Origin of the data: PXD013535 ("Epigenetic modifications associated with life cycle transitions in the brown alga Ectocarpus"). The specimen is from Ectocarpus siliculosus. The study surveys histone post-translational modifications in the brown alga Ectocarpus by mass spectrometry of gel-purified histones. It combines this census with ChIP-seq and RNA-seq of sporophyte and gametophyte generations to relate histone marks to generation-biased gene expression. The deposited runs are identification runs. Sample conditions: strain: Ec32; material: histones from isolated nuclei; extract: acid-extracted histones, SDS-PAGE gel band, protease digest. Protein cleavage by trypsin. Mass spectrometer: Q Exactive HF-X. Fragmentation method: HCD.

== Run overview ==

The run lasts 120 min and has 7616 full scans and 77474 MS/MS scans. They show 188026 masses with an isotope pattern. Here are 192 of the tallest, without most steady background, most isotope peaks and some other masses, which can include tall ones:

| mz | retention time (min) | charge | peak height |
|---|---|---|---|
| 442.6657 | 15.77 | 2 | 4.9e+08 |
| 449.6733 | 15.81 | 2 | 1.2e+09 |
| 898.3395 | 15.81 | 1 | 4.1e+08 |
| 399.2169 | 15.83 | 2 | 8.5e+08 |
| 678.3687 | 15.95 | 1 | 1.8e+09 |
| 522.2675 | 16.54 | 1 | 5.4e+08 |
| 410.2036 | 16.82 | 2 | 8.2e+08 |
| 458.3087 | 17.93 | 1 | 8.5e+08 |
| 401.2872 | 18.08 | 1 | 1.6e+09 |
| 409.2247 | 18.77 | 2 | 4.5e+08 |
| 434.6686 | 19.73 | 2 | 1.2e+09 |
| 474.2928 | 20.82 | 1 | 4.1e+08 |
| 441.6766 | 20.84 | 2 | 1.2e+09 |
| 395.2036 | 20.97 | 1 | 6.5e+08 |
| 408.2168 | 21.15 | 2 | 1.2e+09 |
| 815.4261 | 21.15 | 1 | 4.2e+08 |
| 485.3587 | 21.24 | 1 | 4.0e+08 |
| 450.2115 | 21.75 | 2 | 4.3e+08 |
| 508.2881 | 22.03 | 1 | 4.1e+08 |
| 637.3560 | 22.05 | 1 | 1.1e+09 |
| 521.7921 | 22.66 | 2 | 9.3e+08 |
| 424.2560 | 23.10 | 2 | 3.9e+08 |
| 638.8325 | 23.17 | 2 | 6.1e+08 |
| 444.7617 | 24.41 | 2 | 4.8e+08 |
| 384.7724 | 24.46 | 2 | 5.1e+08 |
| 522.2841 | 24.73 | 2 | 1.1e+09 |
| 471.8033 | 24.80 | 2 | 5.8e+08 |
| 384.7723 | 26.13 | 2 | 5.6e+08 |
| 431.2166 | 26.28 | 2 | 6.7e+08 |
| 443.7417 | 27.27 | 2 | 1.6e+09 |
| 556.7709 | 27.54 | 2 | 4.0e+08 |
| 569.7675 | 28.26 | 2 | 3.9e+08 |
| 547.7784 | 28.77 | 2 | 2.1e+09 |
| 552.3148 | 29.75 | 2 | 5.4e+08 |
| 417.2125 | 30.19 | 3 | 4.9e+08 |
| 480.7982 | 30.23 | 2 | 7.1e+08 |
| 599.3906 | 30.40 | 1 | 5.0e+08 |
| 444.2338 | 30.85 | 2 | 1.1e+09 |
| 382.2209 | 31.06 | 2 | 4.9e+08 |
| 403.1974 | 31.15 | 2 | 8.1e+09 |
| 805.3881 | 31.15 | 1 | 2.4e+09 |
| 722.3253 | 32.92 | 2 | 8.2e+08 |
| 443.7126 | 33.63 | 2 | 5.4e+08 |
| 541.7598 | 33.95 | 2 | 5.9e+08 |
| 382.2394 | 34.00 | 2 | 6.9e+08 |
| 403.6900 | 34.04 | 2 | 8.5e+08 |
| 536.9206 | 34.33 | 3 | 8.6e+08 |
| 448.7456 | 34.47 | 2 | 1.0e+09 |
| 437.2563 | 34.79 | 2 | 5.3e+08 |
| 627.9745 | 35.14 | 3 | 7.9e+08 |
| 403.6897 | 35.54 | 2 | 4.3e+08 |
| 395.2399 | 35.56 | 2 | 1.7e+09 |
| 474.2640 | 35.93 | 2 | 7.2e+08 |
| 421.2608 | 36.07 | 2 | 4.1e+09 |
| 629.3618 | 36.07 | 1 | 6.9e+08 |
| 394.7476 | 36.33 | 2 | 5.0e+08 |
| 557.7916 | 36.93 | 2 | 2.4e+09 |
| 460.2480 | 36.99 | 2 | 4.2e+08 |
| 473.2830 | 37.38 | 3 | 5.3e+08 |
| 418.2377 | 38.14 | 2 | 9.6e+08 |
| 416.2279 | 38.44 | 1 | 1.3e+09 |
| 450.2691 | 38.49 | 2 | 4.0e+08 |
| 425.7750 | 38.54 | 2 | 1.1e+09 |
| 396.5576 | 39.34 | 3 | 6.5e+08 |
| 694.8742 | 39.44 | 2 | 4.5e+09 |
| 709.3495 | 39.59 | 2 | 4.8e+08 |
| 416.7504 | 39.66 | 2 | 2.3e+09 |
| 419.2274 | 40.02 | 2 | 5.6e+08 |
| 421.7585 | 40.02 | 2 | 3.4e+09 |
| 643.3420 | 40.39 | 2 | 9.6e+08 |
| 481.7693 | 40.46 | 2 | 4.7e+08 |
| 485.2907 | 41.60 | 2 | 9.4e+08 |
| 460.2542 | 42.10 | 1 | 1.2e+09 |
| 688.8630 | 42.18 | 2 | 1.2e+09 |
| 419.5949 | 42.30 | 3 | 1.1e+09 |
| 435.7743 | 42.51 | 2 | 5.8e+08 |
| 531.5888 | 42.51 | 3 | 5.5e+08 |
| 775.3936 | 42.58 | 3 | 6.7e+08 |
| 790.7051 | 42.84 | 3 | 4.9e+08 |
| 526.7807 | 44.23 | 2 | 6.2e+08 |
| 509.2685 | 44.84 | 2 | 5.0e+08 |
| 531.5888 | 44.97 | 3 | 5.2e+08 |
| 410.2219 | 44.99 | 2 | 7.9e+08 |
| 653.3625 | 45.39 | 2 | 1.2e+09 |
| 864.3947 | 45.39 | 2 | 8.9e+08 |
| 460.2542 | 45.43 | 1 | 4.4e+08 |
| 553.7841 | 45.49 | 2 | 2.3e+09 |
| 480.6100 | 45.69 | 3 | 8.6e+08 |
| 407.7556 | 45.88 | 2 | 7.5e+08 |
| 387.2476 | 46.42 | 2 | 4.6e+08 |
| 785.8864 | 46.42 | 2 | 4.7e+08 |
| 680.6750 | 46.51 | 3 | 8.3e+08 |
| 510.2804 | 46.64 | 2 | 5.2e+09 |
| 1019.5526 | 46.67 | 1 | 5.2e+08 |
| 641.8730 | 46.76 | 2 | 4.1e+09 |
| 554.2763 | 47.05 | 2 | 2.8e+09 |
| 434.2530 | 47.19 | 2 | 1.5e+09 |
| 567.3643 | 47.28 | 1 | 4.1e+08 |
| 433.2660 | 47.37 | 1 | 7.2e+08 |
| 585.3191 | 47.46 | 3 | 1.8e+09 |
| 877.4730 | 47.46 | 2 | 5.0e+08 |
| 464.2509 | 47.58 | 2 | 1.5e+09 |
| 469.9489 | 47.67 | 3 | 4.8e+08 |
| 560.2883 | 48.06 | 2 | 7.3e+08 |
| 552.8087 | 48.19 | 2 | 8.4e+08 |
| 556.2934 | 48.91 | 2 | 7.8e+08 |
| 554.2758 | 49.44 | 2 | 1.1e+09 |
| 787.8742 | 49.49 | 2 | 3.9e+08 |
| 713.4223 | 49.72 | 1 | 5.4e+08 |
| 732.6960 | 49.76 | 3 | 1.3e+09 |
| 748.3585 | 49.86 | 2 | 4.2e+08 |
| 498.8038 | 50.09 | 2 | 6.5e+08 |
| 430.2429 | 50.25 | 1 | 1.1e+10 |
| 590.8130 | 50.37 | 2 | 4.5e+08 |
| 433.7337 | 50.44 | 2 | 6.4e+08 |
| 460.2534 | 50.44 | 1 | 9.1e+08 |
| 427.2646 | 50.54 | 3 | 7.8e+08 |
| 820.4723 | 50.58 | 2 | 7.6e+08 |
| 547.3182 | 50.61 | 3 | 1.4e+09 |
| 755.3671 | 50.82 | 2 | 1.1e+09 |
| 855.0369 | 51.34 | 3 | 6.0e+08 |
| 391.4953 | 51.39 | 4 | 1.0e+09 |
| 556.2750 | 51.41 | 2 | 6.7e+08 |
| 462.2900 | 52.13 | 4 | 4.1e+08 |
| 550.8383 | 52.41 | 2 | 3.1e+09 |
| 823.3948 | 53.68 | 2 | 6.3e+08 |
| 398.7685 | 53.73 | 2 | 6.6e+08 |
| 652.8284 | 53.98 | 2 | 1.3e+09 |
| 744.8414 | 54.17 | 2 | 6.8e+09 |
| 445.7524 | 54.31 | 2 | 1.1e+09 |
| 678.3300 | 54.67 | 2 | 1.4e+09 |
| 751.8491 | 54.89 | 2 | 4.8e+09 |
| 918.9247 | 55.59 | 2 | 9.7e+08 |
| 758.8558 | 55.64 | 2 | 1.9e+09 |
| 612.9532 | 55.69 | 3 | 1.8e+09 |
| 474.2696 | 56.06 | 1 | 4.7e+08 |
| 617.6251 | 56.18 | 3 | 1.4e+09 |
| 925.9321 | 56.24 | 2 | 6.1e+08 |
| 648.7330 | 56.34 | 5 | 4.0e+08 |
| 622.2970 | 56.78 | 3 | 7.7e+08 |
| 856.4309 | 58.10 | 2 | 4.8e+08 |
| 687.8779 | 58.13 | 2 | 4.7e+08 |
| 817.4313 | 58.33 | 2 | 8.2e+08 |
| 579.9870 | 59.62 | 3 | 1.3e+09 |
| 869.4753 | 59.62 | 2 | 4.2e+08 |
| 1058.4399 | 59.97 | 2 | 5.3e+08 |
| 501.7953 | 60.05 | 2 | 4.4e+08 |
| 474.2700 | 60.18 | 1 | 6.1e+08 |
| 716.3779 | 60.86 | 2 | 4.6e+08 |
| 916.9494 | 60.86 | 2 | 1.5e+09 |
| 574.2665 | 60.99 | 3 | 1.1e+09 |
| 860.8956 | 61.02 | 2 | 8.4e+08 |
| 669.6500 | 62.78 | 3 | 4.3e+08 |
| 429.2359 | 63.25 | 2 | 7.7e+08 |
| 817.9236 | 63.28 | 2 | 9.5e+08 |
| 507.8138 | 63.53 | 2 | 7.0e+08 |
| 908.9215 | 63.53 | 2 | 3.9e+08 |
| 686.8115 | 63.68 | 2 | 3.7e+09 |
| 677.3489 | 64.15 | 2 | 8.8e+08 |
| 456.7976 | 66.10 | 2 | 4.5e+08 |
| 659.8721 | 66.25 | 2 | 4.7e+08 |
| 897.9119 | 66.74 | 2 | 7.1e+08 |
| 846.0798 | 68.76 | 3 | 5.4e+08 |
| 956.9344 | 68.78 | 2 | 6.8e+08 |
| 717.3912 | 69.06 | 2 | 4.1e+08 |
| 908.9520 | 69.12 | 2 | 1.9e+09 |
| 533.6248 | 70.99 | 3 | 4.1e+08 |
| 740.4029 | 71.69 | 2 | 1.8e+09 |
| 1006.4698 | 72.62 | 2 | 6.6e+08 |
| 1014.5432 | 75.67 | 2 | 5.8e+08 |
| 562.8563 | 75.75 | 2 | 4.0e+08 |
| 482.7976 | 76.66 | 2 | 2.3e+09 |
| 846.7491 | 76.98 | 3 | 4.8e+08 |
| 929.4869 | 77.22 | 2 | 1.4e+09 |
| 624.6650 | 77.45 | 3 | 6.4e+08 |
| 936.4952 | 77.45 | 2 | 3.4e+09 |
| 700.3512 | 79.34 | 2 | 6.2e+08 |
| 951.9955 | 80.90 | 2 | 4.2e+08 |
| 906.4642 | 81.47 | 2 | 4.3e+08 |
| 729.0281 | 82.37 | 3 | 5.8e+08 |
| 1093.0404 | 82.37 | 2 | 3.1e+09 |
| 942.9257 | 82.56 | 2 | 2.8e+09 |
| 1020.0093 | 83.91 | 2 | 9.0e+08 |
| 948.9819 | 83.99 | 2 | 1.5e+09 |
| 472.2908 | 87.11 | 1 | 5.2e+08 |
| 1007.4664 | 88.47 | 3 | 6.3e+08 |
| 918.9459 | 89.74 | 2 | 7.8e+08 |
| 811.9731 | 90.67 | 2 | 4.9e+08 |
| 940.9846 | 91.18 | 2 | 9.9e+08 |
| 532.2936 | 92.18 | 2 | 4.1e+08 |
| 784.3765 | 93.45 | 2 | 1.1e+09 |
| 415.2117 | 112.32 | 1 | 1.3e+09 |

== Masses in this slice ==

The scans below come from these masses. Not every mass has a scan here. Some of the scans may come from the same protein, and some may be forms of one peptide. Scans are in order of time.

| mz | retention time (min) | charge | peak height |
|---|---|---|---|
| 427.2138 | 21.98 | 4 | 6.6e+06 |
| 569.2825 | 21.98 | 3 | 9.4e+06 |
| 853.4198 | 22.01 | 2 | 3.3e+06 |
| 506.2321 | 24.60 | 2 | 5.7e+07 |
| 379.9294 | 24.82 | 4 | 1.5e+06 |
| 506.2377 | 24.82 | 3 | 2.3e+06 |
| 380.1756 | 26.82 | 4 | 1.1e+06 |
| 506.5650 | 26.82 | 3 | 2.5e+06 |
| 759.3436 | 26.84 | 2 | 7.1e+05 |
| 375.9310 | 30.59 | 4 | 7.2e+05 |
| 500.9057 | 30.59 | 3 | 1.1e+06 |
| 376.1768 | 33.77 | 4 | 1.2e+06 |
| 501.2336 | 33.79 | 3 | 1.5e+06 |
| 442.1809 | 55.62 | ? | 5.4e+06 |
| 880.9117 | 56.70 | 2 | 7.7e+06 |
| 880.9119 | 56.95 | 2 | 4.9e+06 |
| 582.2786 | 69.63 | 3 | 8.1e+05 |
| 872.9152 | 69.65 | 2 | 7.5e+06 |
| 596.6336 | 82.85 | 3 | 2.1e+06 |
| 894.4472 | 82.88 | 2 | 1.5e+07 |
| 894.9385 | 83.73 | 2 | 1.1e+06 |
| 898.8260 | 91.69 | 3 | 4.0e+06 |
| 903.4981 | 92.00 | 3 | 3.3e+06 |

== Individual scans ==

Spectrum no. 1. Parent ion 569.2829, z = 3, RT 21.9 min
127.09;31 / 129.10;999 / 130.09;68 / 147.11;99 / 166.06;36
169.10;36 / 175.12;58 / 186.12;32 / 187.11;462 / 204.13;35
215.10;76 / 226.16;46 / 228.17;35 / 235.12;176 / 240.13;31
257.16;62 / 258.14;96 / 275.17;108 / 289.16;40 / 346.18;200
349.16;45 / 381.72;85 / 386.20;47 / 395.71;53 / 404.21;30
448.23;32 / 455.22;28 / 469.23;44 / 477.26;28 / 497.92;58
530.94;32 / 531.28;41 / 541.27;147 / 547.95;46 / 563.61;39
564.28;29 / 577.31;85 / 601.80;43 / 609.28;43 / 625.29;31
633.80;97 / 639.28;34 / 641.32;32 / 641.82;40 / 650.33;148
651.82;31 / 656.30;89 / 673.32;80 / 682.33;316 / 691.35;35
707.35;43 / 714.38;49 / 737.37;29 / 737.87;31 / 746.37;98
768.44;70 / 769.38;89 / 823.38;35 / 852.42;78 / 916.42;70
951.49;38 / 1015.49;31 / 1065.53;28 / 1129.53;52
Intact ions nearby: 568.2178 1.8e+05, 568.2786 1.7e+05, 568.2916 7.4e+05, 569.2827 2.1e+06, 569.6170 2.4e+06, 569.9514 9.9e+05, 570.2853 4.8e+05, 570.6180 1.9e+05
Fragment ions: y1 +K at 147.11; y2 +Q at 275.17; y3 +E at 404.21; y4 +H at 541.27; y5 +D at 656.30; y6 +I at 769.38; y7 +M(ox) at 916.42; y8 +V at 1015.49; y9 +N at 1129.53; y10²⁺ +H at 633.80; y11²⁺ +P at 682.33; y11³⁺ at 455.22; y12²⁺ +K at 746.37; y12³⁺ at 497.92; y13³⁺ +V at 530.94; b2 +DV at 215.10; b5 +KPH at 577.31; b5²⁺ at 289.16; b6 +N at 691.35; b6²⁺ at 346.18; b7²⁺ +V at 395.71; b8²⁺ +M(ox) at 469.23; b11²⁺ +IDH at 651.82; y1-H2O at 129.10; y1-NH3 at 130.09; y2-H2O at 257.16; y2-NH3 at 258.14; y3-H2O at 386.20; y5-NH3 at 639.28; y7-CH4SO at 852.42; y8-CH4SO at 951.49; y9-CH4SO at 1065.53; y10-CH4SO²⁺ at 601.80; y11-CH4SO²⁺ at 650.33; y11-H2O²⁺ at 673.32; y12-CH4SO²⁺ at 714.38; y12-H2O²⁺ at 737.37; a2 at 187.11; p-CH4SO³⁺ at 547.95; p-NH3³⁺ at 563.61; internal KP at 226.16; internal VK at 228.17; internal PH at 235.12; internal PHN at 349.16; internal PHNV at 448.23; y13³⁺ 13C at 531.28; y12-H2O²⁺ 13C at 737.87
Possible identities:
1) DVKPHNVM(ox)IDHEQK	0.99

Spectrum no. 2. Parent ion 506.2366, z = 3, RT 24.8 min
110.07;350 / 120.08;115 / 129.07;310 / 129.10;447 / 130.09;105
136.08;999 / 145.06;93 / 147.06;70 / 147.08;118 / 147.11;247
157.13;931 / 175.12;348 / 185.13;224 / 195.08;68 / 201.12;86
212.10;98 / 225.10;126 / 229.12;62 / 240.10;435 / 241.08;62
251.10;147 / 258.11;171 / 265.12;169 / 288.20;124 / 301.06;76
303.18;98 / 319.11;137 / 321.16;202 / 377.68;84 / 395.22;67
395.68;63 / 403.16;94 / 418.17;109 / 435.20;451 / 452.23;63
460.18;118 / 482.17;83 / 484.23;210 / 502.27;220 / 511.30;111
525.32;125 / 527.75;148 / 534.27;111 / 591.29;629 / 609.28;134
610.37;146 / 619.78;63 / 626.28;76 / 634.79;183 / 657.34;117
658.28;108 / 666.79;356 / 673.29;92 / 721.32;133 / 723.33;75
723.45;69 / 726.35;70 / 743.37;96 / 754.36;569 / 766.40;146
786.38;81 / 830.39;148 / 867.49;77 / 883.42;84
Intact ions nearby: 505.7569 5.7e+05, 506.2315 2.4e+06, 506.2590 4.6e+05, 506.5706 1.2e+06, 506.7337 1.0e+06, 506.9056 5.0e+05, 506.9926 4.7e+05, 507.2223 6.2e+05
Fragment ions: y1 +R at 175.12; y6 at 743.37; y7 +S at 830.39; y8²⁺ +H at 484.23; y9²⁺ +S at 527.75; y10²⁺ +Y at 609.28; y11²⁺ +D at 666.79; b2 +AL at 185.13; y3-CH4SO at 395.22; y7-CH4SO at 766.40; y8-CH4SO²⁺ at 452.23; y11-CH4SO²⁺ at 634.79; y11-NH3²⁺ at 658.28; a2 at 157.13; imm. H at 110.07; imm. Y at 136.08
Possible identities:
1) ALDYSHSNGIM(ox)HR	0.99

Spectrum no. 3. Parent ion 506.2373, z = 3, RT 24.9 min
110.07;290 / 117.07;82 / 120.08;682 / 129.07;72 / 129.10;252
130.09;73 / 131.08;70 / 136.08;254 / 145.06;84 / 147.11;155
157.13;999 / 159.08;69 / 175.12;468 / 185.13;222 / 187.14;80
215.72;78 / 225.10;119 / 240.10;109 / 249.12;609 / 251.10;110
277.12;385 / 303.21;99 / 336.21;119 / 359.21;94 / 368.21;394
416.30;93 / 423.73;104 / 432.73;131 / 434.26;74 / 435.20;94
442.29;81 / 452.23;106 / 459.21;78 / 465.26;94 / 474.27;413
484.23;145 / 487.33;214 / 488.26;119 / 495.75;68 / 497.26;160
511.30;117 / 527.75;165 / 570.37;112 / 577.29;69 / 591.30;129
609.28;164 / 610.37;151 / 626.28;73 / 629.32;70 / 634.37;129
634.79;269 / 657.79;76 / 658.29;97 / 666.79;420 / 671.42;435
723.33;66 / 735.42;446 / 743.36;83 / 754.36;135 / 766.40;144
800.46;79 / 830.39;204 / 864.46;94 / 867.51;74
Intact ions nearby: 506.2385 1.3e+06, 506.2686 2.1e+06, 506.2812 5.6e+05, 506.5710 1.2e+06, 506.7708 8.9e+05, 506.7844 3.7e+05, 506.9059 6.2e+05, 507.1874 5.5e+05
The same precursor as scan 2 and at about the same time. Shared peaks include that scan's b2, y1, y6, y7, y8²⁺, y9²⁺, y10²⁺ and y11²⁺.
Fragment ions: y1 +R at 175.12; y3 +M(ox)H at 459.21; y5 +GI at 629.32; y6 +N at 743.36; y7 +S at 830.39; y8²⁺ +H at 484.23; y9²⁺ +S at 527.75; y10²⁺ +Y at 609.28; y11²⁺ +D at 666.79; y12²⁺ +L at 723.33; b2 +AL at 185.13; y7-CH4SO at 766.40; y8-CH4SO²⁺ at 452.23; y11-CH4SO²⁺ at 634.79; y11-H2O²⁺ at 657.79; a2 at 157.13; imm. H at 110.07; imm. Y at 136.08
Possible identities:
1) ALDYSHSNGIM(ox)HR	0.99
Probably co-isolated: FETM(ox)AIKR (2+), giving b2 at 277.12; y2 at 303.21; y3 at 416.30; y4 at 487.33; y5 at 634.37; y6 at 735.42; y7 at 864.46

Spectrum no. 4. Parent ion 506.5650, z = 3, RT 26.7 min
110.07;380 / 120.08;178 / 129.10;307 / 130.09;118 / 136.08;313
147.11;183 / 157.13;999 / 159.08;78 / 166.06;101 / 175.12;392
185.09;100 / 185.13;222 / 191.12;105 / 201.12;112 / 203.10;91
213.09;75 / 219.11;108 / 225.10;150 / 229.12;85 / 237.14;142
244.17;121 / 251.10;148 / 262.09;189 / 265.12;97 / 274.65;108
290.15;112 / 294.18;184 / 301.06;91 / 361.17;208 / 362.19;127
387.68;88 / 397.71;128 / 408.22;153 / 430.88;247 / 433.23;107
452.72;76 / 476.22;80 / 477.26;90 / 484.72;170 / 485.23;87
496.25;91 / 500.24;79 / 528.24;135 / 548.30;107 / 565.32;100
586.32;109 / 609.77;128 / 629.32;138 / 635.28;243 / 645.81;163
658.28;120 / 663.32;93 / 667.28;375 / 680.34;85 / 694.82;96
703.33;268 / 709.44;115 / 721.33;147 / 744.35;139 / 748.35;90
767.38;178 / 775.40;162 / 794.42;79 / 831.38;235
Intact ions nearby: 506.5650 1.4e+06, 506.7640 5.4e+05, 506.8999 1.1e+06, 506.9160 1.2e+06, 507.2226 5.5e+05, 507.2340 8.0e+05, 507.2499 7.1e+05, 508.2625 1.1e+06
Compared with scan 3, the neutral mass is about 0.98 Da heavier. The peaks in common include scan 3's b2, y1 and y5. Moved by the same mass, divided by the ion's charge: scan 3's y6 to 744.35, y7 to 831.38, y8²⁺ to 484.72, y9²⁺ to 528.24, y10²⁺ to 609.77.
Fragment ions: y1 +R at 175.12; y5 at 629.32; y6 +N(deam) at 744.35; y7 +S at 831.38; y8²⁺ +H at 484.72; y9²⁺ +S at 528.24; y10²⁺ +Y at 609.77; y11²⁺ +D at 667.28; b2 +AL at 185.13; y5-CH4SO at 565.32; y6-CH4SO at 680.34; y7-CH4SO at 767.38; y8-CH4SO²⁺ at 452.72; y11-CH4SO²⁺ at 635.28; y11-H2O²⁺ at 658.28; a2 at 157.13; p-CH4SO³⁺ at 485.23; imm. H at 110.07; imm. Y at 136.08
Possible identities:
1) ALDYSHSN(deam)GIM(ox)HR	0.90
2) ALDYSHSN(deam)GIMH(ox)R	0.05

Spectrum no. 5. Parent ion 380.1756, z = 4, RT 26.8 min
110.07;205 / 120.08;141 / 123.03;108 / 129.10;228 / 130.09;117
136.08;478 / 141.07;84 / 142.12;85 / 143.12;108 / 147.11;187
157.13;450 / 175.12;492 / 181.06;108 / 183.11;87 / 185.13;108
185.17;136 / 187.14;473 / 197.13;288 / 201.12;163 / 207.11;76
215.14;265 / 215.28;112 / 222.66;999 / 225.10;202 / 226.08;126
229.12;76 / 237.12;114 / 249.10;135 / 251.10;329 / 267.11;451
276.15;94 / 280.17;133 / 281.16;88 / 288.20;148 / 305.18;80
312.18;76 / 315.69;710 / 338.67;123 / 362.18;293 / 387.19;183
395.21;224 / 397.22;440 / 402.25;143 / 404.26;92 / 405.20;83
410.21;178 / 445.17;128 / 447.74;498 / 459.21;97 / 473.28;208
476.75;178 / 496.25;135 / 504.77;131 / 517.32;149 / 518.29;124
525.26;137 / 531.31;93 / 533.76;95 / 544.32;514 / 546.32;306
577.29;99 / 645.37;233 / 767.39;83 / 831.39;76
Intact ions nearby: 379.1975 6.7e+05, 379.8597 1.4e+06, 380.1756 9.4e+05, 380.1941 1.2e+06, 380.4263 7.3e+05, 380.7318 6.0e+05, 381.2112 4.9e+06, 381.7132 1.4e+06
Fragment ions: y1 +R at 175.12; y2 +H at 312.18; y3 +M(ox) at 459.21; y7 at 831.39; b2 +AL at 185.13; y3-CH4SO at 395.21; y7-CH4SO at 767.39; a2 at 157.13; imm. H at 110.07; imm. Y at 136.08
Possible identities:
1) ALDYSHSN(deam)GIM(ox)HR	0.25

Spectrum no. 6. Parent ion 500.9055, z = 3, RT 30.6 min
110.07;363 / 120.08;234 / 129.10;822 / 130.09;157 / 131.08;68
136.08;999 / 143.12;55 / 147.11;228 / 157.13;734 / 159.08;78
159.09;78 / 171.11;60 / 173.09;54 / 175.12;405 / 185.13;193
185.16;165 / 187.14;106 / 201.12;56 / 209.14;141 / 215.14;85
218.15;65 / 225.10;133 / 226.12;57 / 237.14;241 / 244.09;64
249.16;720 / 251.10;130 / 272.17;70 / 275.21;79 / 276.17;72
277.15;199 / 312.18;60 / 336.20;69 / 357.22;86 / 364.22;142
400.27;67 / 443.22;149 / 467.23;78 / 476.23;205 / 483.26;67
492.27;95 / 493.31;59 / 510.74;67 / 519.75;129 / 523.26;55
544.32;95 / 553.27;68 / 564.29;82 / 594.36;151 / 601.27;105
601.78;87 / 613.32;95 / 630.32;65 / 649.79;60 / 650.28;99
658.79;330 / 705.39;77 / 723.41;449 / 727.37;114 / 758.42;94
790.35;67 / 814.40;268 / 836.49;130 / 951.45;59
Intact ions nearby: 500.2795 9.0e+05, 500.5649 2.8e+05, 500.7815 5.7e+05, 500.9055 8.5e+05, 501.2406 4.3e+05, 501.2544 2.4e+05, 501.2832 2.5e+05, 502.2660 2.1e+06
Against scan 2, this peptide measures about 15.99 Da lighter. Recurring here: that scan's b2 and y1. Moved by the same mass, divided by the ion's charge: that scan's y6 to 727.37, y7 to 814.40, y8²⁺ to 476.23, y9²⁺ to 519.75, y11²⁺ to 658.79.
Fragment ions: y1 +R at 175.12; y2 +H at 312.18; y3 +M at 443.22; y5 +GI at 613.32; y6 +N at 727.37; y7 +S at 814.40; y8 +H at 951.45; y8²⁺ at 476.23; y9²⁺ +S at 519.75; y11²⁺ +DY at 658.79; b2 +AL at 185.13; y8-H2O²⁺ at 467.23; y9-H2O²⁺ at 510.74; y11-H2O²⁺ at 649.79; y11-NH3²⁺ at 650.28; a2 at 157.13; internal GI-CO at 143.12; internal GI at 171.11; internal SH at 225.10; internal YS at 251.10; imm. H at 110.07; imm. Y at 136.08
Possible identities:
1) ALDYSHSNGIMHR	0.99

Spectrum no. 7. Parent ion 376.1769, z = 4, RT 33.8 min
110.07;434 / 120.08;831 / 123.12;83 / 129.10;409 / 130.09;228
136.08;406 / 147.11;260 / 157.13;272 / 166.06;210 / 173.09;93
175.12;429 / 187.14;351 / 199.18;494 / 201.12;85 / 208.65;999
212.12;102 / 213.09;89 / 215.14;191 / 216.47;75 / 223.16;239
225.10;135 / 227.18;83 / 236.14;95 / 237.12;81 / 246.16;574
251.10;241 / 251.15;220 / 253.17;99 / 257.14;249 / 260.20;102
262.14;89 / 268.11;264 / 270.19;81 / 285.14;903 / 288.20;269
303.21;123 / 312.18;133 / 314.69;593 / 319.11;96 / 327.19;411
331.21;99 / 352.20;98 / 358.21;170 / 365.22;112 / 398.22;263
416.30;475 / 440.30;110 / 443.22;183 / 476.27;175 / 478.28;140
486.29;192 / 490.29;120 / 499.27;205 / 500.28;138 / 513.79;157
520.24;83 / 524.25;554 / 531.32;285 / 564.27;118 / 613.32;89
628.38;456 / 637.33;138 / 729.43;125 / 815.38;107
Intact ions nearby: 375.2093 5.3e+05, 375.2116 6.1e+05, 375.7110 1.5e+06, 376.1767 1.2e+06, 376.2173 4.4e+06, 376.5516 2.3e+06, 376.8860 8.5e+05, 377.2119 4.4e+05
Against scan 6, the neutral mass is about 0.98 Da heavier. Recurring here: that scan's y1, y2, y3 and y5. Moved by the same mass, divided by the ion's charge: scan 6's y7 to 815.38, y9²⁺ to 520.24.
Fragment ions: y1 +R at 175.12; y2 +H at 312.18; y3 +M at 443.22; y5 +GI at 613.32; y7 +SN(deam) at 815.38; y9²⁺ +SH at 520.24; a2 at 157.13; imm. H at 110.07; imm. Y at 136.08
Possible identities:
1) ALDYSHSN(deam)GIMHR	0.70

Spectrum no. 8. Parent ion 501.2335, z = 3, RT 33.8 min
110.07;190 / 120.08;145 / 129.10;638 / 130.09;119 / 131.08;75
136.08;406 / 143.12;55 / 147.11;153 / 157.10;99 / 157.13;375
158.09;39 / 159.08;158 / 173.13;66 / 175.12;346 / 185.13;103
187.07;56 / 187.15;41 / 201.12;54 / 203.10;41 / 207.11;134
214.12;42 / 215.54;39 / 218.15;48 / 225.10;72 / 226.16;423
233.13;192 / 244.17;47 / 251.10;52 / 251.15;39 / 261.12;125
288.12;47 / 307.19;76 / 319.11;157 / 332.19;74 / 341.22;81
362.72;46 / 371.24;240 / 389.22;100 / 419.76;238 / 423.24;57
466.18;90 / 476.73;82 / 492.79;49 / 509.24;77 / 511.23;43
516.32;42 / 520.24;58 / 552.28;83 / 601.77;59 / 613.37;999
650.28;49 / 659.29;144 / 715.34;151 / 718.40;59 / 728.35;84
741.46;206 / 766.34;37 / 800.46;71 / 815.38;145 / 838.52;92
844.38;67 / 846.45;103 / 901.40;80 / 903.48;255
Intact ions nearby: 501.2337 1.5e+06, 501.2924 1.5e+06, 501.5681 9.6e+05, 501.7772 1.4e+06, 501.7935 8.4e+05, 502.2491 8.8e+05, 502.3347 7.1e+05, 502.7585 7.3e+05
Relative to scan 6, this peptide measures about 0.98 Da heavier. Shared peaks include scan 6's b2 and y1. Moved by the same mass, divided by the ion's charge: scan 6's y6 to 728.35, y7 to 815.38, y8²⁺ to 476.73, y9²⁺ to 520.24, y11²⁺ to 659.29.
Fragment ions: y1 +R at 175.12; y6 at 728.35; y7 +S at 815.38; y8²⁺ +H at 476.73; y9²⁺ +S at 520.24; y10²⁺ +Y at 601.77; y11²⁺ +D at 659.29; b2 +AL at 185.13; y1-NH3 at 158.09; y9-H2O²⁺ at 511.23; y11-H2O²⁺ at 650.28; a2 at 157.13; imm. H at 110.07; imm. Y at 136.08
Possible identities:
1) ALDYSHSN(deam)GIMHR	0.80

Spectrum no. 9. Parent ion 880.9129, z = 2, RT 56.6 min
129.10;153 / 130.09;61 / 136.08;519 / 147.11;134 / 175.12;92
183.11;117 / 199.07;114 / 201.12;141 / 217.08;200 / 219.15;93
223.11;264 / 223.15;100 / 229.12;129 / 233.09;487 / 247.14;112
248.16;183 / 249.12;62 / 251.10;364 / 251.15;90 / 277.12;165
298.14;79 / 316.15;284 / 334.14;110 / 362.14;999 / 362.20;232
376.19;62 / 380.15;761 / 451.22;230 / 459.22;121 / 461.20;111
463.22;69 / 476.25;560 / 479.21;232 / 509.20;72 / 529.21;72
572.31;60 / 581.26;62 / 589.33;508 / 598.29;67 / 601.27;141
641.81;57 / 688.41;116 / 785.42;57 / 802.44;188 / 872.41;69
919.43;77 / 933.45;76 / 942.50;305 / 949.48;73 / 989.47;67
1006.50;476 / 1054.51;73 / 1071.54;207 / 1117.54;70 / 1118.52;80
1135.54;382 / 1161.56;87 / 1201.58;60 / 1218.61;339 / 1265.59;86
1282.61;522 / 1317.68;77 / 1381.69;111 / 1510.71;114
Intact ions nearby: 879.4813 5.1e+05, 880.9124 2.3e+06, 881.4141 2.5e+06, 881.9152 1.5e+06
Fragment ions: y1 +K at 147.11; y2 +T at 248.16; y3 +N at 362.20; y4 +N at 476.25; y5 +L at 589.33; y6 +V at 688.41; y7 +N at 802.44; y8 +M(ox) at 949.48; y9 +G at 1006.50; y10 +E at 1135.54; y11 +F at 1282.61; y11²⁺ at 641.81; y12 +V at 1381.69; y13 +E at 1510.71; b2 +YS at 251.10; b3 +E at 380.15; b4 +V at 479.21; y1-H2O at 129.10; y1-NH3 at 130.09; y4-NH3 at 459.22; y5-NH3 at 572.31; y7-NH3 at 785.42; y9-CH4SO at 942.50; y9-NH3 at 989.47; y10-CH4SO at 1071.54; y10-H2O at 1117.54; y10-NH3 at 1118.52; y11-CH4SO at 1218.61; y11-NH3 at 1265.59; y12-CH4SO at 1317.68; b2-H2O at 233.09; b3-H2O at 362.14; b4-H2O at 461.20; a2 at 223.11; a4 at 451.22; internal SE-H2O at 199.07; internal EV-CO at 201.12; internal SE at 217.08; internal VF-CO at 219.15; internal EV at 229.12; internal VF at 247.14; internal FE-CO at 249.12; internal FE at 277.12; internal SEV-H2O at 298.14; internal SEV at 316.15; internal FEG at 334.14; internal EVF at 376.19; internal SEVF at 463.22; imm. Y at 136.08
Possible identities:
1) YSEVFEGM(ox)NVLNNTK	0.99

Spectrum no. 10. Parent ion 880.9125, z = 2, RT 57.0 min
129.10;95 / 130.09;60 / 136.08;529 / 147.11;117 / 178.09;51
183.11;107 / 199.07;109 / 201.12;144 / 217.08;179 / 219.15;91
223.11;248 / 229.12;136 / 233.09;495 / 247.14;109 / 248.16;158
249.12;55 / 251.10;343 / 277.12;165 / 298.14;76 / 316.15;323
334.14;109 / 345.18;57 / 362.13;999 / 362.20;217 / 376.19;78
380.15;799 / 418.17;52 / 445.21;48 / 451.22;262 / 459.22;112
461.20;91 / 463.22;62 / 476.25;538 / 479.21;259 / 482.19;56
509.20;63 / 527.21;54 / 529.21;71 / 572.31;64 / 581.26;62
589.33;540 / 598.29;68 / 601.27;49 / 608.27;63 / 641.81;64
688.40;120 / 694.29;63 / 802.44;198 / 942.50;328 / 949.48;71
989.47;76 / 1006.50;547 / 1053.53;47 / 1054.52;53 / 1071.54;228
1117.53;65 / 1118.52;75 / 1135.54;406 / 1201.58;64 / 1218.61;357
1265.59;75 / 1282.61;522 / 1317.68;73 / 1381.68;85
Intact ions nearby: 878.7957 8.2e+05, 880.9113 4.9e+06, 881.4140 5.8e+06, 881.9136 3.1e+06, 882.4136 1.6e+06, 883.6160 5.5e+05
The same precursor as scan 9 and at about the same time. Shared peaks include scan 9's y6, y7, y8, y9, y10, y11, y11²⁺ and y12.
Fragment ions: y1 +K at 147.11; y2 +T at 248.16; y3 +N at 362.20; y4 +N at 476.25; y5 +L at 589.33; y6 +V at 688.40; y7 +N at 802.44; y8 +M(ox) at 949.48; y9 +G at 1006.50; y10 +E at 1135.54; y11 +F at 1282.61; y11²⁺ at 641.81; y12 +V at 1381.68; b2 +YS at 251.10; b3 +E at 380.15; b4 +V at 479.21; y1-H2O at 129.10; y1-NH3 at 130.09; y3-NH3 at 345.18; y4-NH3 at 459.22; y5-NH3 at 572.31; y9-CH4SO at 942.50; y9-NH3 at 989.47; y10-CH4SO at 1071.54; y10-H2O at 1117.53; y10-NH3 at 1118.52; y11-CH4SO at 1218.61; y11-NH3 at 1265.59; y12-CH4SO at 1317.68; b2-H2O at 233.09; b3-H2O at 362.13; b4-H2O at 461.20; b5-H2O at 608.27; a2 at 223.11; a4 at 451.22; internal SE-H2O at 199.07; internal EV-CO at 201.12; internal SE at 217.08; internal VF-CO at 219.15; internal EV at 229.12; internal VF at 247.14; internal FE-CO at 249.12; internal FE at 277.12; internal SEV-H2O at 298.14; internal SEV at 316.15; internal FEG at 334.14; internal EVF at 376.19; internal GM(ox)NV at 418.17; internal SEVF at 463.22; imm. Y at 136.08
Possible identities:
1) YSEVFEGM(ox)NVLNNTK	0.99

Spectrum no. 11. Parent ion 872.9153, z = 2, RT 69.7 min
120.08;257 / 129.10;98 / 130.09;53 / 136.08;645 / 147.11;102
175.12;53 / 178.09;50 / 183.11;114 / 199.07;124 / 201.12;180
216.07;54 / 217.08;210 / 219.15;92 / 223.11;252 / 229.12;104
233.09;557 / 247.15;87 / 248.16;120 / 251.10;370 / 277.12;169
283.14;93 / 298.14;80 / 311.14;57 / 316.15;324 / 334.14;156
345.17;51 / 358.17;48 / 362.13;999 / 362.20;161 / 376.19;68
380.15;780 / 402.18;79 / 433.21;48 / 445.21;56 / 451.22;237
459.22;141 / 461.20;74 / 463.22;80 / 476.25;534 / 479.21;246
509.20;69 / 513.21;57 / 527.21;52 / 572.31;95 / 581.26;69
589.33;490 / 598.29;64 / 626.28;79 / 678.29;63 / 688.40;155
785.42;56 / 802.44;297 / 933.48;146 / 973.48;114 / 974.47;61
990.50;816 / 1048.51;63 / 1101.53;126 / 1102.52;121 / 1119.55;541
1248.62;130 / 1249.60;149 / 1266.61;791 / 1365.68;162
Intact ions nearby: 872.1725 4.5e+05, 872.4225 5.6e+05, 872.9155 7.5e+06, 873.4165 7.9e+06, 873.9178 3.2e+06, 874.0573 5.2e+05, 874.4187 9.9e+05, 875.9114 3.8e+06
Against scan 10, the neutral mass is about 15.99 Da lighter. Recurring here: that scan's b4, y1, y2, y3, y4, y5, y6 and y7. Moved by the same mass: scan 10's y8 to 933.48, y9 to 990.50, y10 to 1119.55, y11 to 1266.61, y12 to 1365.68.
Fragment ions: y1 +K at 147.11; y2 +T at 248.16; y3 +N at 362.20; y4 +N at 476.25; y5 +L at 589.33; y6 +V at 688.40; y7 +N at 802.44; y8 +M at 933.48; y9 +G at 990.50; y10 +E at 1119.55; y11 +F at 1266.61; y12 +V at 1365.68; b2 +YS at 251.10; b3 +E at 380.15; b4 +V at 479.21; b5 +F at 626.28; y1-H2O at 129.10; y1-NH3 at 130.09; y3-NH3 at 345.17; y4-NH3 at 459.22; y5-NH3 at 572.31; y7-NH3 at 785.42; y9-NH3 at 973.48; y10-H2O at 1101.53; y10-NH3 at 1102.52; b2-H2O at 233.09; b3-H2O at 362.13; b4-H2O at 461.20; a2 at 223.11; a4 at 451.22; internal SE-H2O at 199.07; internal EV-CO at 201.12; internal SE at 217.08; internal VF-CO at 219.15; internal EV at 229.12; internal VF at 247.15; internal FE at 277.12; internal SEV-H2O at 298.14; internal SEV at 316.15; internal FEG at 334.14; internal EVF-H2O at 358.17; internal EVF at 376.19; internal GMNV at 402.18; internal VFEG at 433.21; internal SEVF at 463.22; imm. F at 120.08; imm. Y at 136.08
Possible identities:
1) YSEVFEGMNVLNNTK	0.99

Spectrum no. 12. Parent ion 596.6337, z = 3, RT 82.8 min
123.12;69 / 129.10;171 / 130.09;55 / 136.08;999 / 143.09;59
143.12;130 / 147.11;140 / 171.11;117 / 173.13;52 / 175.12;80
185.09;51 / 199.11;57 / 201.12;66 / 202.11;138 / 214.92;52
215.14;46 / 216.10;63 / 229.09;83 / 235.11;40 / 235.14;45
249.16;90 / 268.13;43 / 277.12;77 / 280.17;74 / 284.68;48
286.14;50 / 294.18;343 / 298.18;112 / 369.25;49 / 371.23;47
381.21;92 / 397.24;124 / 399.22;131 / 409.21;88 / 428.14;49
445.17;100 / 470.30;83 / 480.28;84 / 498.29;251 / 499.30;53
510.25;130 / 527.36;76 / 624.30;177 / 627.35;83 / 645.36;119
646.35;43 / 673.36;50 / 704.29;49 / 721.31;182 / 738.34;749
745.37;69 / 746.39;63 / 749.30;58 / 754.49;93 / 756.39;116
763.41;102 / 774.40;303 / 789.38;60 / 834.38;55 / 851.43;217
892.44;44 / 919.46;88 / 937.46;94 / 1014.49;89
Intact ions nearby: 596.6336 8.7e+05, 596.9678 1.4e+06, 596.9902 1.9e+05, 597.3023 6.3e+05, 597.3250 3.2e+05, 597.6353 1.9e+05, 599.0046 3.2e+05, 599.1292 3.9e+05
Fragment ions: y1 +K at 147.11; y2 +F at 294.18; y3 +D at 409.21; y4 +T at 510.25; y5 +N at 624.30; y6 +N at 738.34; y7 +I at 851.43; y8 +Y at 1014.49; b2 +TP at 199.11; b3 +S at 286.14; b4 +L at 399.22; b5 +V at 498.29; b6 +F at 645.36; b7 +E at 774.40; b8 +Y at 937.46; y1-H2O at 129.10; y1-NH3 at 130.09; y6-NH3 at 721.31; b3-H2O at 268.13; b4-H2O at 381.21; b5-H2O at 480.28; b6-H2O at 627.35; b7-H2O at 756.39; b8-H2O at 919.46; a2 at 171.11; a4 at 371.23; a5 at 470.30; internal SL-CO at 173.13; internal PS at 185.09; internal SL at 201.12; internal NT at 216.10; internal NN at 229.09; internal FE at 277.12; internal PSL-H2O at 280.17; internal PSL at 298.18; internal PSLV at 397.24; internal NNTD at 445.17; internal PSLVFE at 673.36; imm. Y at 136.08
Possible identities:
1) TPSLVFEYINNTDFK	0.99

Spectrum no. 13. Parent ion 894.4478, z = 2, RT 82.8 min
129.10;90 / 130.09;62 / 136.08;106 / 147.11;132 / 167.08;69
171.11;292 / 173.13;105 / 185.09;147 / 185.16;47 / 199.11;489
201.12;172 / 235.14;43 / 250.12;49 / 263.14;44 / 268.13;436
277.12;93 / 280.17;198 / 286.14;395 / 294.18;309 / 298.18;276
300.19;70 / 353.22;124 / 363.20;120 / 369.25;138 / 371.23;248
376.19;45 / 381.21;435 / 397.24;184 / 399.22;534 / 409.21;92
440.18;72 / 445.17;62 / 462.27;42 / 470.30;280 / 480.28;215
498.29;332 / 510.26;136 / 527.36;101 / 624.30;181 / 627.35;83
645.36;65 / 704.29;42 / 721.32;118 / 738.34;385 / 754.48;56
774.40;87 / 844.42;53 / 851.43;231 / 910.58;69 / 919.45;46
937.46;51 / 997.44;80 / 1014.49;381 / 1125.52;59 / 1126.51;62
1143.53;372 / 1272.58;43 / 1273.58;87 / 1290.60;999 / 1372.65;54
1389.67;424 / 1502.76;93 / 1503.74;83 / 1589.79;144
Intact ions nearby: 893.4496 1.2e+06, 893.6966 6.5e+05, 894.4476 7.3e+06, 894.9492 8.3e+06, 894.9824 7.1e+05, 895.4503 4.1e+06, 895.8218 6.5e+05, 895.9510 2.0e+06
The same neutral mass as scan 12, in a different charge state and at about the same time. Shared peaks include that scan's y1, y2, y3, y4, y5, y6, y7 and y8.
Fragment ions: y1 +K at 147.11; y2 +F at 294.18; y3 +D at 409.21; y4 +T at 510.26; y5 +N at 624.30; y6 +N at 738.34; y7 +I at 851.43; y8 +Y at 1014.49; y9 +E at 1143.53; y10 +F at 1290.60; y11 +V at 1389.67; y12 +L at 1502.76; y13 +S at 1589.79; b2 +TP at 199.11; b3 +S at 286.14; b4 +L at 399.22; b5 +V at 498.29; b6 +F at 645.36; b7 +E at 774.40; b8 +Y at 937.46; y1-H2O at 129.10; y1-NH3 at 130.09; y6-NH3 at 721.32; y9-H2O at 1125.52; y9-NH3 at 1126.51; y10-H2O at 1272.58; y10-NH3 at 1273.58; y11-NH3 at 1372.65; b3-H2O at 268.13; b4-H2O at 381.21; b5-H2O at 480.28; b6-H2O at 627.35; b8-H2O at 919.45; a2 at 171.11; a4 at 371.23; a5 at 470.30; internal PS-H2O at 167.08; internal SL-CO at 173.13; internal PS at 185.09; internal SL at 201.12; internal FE at 277.12; internal PSL-H2O at 280.17; internal PSL at 298.18; internal SLV at 300.19; internal VFE at 376.19; internal PSLV at 397.24; internal FEY at 440.18; internal NNTD at 445.17; imm. Y at 136.08
Possible identities:
1) TPSLVFEYINNTDFK	0.99

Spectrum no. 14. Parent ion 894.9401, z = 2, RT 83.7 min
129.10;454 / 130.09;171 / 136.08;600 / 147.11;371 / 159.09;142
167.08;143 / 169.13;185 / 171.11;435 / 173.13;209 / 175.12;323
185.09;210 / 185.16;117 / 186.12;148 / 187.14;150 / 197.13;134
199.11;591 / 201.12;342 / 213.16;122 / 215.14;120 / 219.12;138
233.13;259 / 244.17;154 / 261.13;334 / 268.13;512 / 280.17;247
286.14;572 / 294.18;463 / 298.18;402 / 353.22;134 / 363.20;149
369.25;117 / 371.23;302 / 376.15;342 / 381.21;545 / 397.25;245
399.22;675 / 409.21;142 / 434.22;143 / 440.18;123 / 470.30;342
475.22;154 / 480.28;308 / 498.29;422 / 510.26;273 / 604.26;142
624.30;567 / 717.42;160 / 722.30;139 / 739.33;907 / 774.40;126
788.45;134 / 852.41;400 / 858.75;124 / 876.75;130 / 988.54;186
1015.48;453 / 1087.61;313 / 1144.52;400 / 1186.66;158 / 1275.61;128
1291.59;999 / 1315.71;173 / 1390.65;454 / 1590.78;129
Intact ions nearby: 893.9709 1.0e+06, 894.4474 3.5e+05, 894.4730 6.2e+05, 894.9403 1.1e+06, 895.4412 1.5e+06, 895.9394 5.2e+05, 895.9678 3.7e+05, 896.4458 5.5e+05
Against scan 13, this peptide measures about 0.98 Da heavier. Recurring here: that scan's b4, b5, b7, y1, y2, y3, y4 and y5. Shifted by that mass: scan 13's y6 to 739.33, y7 to 852.41, y8 to 1015.48, y9 to 1144.52, y10 to 1291.59.
Fragment ions: y1 +K at 147.11; y2 +F at 294.18; y3 +D at 409.21; y4 +T at 510.26; y5 +N at 624.30; y6 +N(deam) at 739.33; y7 +I at 852.41; y8 +Y at 1015.48; y9 +E at 1144.52; y10 +F at 1291.59; y11 +V at 1390.65; y13 +SL at 1590.78; b2 +TP at 199.11; b3 +S at 286.14; b4 +L at 399.22; b5 +V at 498.29; b7 +FE at 774.40; y1-H2O at 129.10; y1-NH3 at 130.09; y6-NH3 at 722.30; b3-H2O at 268.13; b4-H2O at 381.21; b5-H2O at 480.28; a2 at 171.11; a4 at 371.23; a5 at 470.30; internal PS-H2O at 167.08; internal SL-CO at 173.13; internal PS at 185.09; internal LV-CO at 185.16; internal SL at 201.12; internal LV at 213.16; internal PSL-H2O at 280.17; internal PSL at 298.18; internal PSLV at 397.25; internal FEY at 440.18; imm. Y at 136.08
Possible identities:
1) TPSLVFEYIN(deam)NTDFK	0.95

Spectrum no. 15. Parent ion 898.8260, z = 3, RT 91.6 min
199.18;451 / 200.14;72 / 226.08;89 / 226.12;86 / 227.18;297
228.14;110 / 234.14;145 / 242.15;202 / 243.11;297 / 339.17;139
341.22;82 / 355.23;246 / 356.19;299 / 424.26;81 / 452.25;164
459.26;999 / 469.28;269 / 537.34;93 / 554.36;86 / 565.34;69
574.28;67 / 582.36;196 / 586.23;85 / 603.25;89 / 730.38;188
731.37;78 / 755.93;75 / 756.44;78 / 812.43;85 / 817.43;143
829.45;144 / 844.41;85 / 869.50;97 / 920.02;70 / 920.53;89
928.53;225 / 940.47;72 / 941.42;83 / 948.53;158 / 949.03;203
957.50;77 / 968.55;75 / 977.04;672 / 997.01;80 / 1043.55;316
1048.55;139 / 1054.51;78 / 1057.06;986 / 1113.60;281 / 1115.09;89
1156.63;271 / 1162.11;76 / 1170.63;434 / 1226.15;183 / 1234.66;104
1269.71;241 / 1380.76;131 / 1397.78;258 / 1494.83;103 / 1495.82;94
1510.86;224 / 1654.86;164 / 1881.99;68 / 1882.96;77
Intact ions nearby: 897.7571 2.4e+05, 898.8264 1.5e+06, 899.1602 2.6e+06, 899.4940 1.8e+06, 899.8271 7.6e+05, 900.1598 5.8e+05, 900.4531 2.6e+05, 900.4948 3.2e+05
Fragment ions: y2 +SK at 234.14; y4 +PQ at 459.26; y5 +D at 574.28; y6 +R at 730.38; y7 +V at 829.45; y8 +V at 928.53; y9 +D at 1043.55; y10 +L at 1156.63; y11 +L at 1269.71; y12 +Q at 1397.78; y13 +I at 1510.86; y13²⁺ at 755.93; y15²⁺ +NI at 869.50; y16²⁺ +T at 920.02; y17²⁺ +G at 948.53; y18²⁺ +G at 977.04; y19²⁺ +C(cam) at 1057.06; y20²⁺ +L at 1113.60; y21²⁺ +N at 1170.63; y22²⁺ +Q at 1234.66; b2 +IL at 227.18; b3 +Q at 355.23; b4 +N at 469.28; b5 +L at 582.36; y7-NH3 at 812.43; y12-NH3 at 1380.76; y19-NH3²⁺ at 1048.55; y21-NH3²⁺ at 1162.11; y22-NH3²⁺ at 1226.15; b4-NH3 at 452.25; b5-NH3 at 565.34; b10-NH3 at 1054.51; a2 at 199.18; a5 at 554.36; internal NL-CO at 200.14; internal PQ at 226.12; internal NL at 228.14; internal LQ at 242.15; internal QN at 243.11; internal NII at 341.22; internal LQN at 356.19; y13²⁺ 13C at 756.44; y16²⁺ 13C at 920.53; y17²⁺ 13C at 949.03
Possible identities:
1) ILQNLC(cam)GGTNIIQLLDVVRDPQSK	0.99

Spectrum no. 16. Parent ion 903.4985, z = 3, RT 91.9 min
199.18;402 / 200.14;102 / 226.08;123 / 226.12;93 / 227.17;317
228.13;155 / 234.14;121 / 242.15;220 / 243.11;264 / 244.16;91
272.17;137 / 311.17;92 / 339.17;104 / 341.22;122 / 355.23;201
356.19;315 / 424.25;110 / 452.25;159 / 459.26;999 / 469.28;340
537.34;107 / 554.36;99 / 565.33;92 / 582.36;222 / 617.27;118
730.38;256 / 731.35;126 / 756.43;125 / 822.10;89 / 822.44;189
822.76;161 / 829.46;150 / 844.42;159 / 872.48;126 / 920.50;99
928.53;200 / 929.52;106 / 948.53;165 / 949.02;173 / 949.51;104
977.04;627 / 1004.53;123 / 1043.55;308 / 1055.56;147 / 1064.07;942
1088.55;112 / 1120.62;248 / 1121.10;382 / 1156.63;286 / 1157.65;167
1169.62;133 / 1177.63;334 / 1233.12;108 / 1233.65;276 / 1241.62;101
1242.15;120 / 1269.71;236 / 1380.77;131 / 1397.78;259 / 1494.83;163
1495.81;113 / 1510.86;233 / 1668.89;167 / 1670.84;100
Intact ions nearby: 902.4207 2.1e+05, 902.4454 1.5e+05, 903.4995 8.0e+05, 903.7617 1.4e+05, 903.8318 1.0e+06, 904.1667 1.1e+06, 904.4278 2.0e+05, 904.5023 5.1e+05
Relative to scan 15, the neutral mass is about 14.02 Da heavier. The peaks in common include scan 15's y8, y9, y10, y11, y12, y13, y17²⁺ and y18²⁺. Shifted by that mass, divided by the ion's charge: scan 15's y19²⁺ to 1064.07, y20²⁺ to 1120.62, y21²⁺ to 1177.63.
Fragment ions: y2 +SK at 234.14; y4 +PQ at 459.26; y6 +RD at 730.38; y7 +V at 829.46; y8 +V at 928.53; y9 +D at 1043.55; y10 +L at 1156.63; y11 +L at 1269.71; y12 +Q at 1397.78; y13 +I at 1510.86; y17²⁺ at 948.53; y18²⁺ +G at 977.04; y19²⁺ +C(pam) at 1064.07; y20²⁺ +L at 1120.62; y21²⁺ +N at 1177.63; b2 +IL at 227.17; b3 +Q at 355.23; b4 +N at 469.28; b5 +L at 582.36; y19-NH3²⁺ at 1055.56; b4-NH3 at 452.25; b5-NH3 at 565.33; a2 at 199.18; a5 at 554.36; internal NL-CO at 200.14; internal PQ at 226.12; internal NL at 228.13; internal LQ at 242.15; internal QN at 243.11; internal NII at 341.22; internal LQN at 356.19
Possible identities:
1) ILQNLC(pam)GGTNIIQLLDVVRDPQSK	0.90

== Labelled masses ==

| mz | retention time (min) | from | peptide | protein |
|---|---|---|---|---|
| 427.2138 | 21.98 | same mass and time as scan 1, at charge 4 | DVKPHNVM(ox)IDHEQK | non-specific serine/threonine protein kinase (D8LGL7) |
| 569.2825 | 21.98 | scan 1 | DVKPHNVM(ox)IDHEQK | non-specific serine/threonine protein kinase (D8LGL7) |
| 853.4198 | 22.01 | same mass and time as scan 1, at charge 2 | DVKPHNVM(ox)IDHEQK | non-specific serine/threonine protein kinase (D8LGL7) |
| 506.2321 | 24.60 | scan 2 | ALDYSHSNGIM(ox)HR | non-specific serine/threonine protein kinase (D8LGL7) |
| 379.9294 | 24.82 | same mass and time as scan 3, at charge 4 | ALDYSHSNGIM(ox)HR | non-specific serine/threonine protein kinase (D8LGL7) |
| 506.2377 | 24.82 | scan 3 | ALDYSHSNGIM(ox)HR | non-specific serine/threonine protein kinase (D8LGL7) |
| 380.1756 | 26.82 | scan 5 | ALDYSHSN(deam)GIM(ox)HR (only a guess) | non-specific serine/threonine protein kinase (D8LGL7), if the peptide is right |
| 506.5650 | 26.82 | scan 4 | ALDYSHSN(deam)GIM(ox)HR (site uncertain) | non-specific serine/threonine protein kinase (D8LGL7) |
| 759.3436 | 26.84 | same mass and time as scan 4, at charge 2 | ALDYSHSN(deam)GIM(ox)HR (site uncertain) | non-specific serine/threonine protein kinase (D8LGL7) |
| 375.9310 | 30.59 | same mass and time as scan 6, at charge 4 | ALDYSHSNGIMHR | non-specific serine/threonine protein kinase (D8LGL7) |
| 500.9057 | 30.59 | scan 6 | ALDYSHSNGIMHR | non-specific serine/threonine protein kinase (D8LGL7) |
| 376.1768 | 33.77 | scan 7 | ALDYSHSN(deam)GIMHR (uncertain) | non-specific serine/threonine protein kinase (D8LGL7), if the peptide is right |
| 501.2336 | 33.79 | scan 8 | ALDYSHSN(deam)GIMHR (uncertain) | non-specific serine/threonine protein kinase (D8LGL7), if the peptide is right |
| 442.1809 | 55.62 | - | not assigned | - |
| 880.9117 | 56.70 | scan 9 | YSEVFEGM(ox)NVLNNTK | non-specific serine/threonine protein kinase (D8LGL7) |
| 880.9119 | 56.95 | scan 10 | YSEVFEGM(ox)NVLNNTK | non-specific serine/threonine protein kinase (D8LGL7) |
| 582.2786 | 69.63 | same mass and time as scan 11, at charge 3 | YSEVFEGMNVLNNTK | non-specific serine/threonine protein kinase (D8LGL7) |
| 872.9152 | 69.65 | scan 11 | YSEVFEGMNVLNNTK | non-specific serine/threonine protein kinase (D8LGL7) |
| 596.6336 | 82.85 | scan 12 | TPSLVFEYINNTDFK | non-specific serine/threonine protein kinase (D8LGL7) |
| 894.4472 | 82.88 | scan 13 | TPSLVFEYINNTDFK | non-specific serine/threonine protein kinase (D8LGL7) |
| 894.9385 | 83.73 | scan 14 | TPSLVFEYIN(deam)NTDFK | non-specific serine/threonine protein kinase (D8LGL7) |
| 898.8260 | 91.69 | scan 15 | ILQNLC(cam)GGTNIIQLLDVVRDPQSK | non-specific serine/threonine protein kinase (D8LGL7) |
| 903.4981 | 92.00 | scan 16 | ILQNLC(pam)GGTNIIQLLDVVRDPQSK | non-specific serine/threonine protein kinase (D8LGL7) |

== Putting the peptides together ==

- Scans 1, 2, 3, 4, 6, 9, 10, 11, 12, 13, 14, 15 and 16: 5 peptides of non-specific serine/threonine protein kinase (Esi_0174_0014, D8LGL7). These scans cover residues 45-59, 79-117 and 138-164 of its 360 residues. Scans 5, 7 and 8 may belong here too.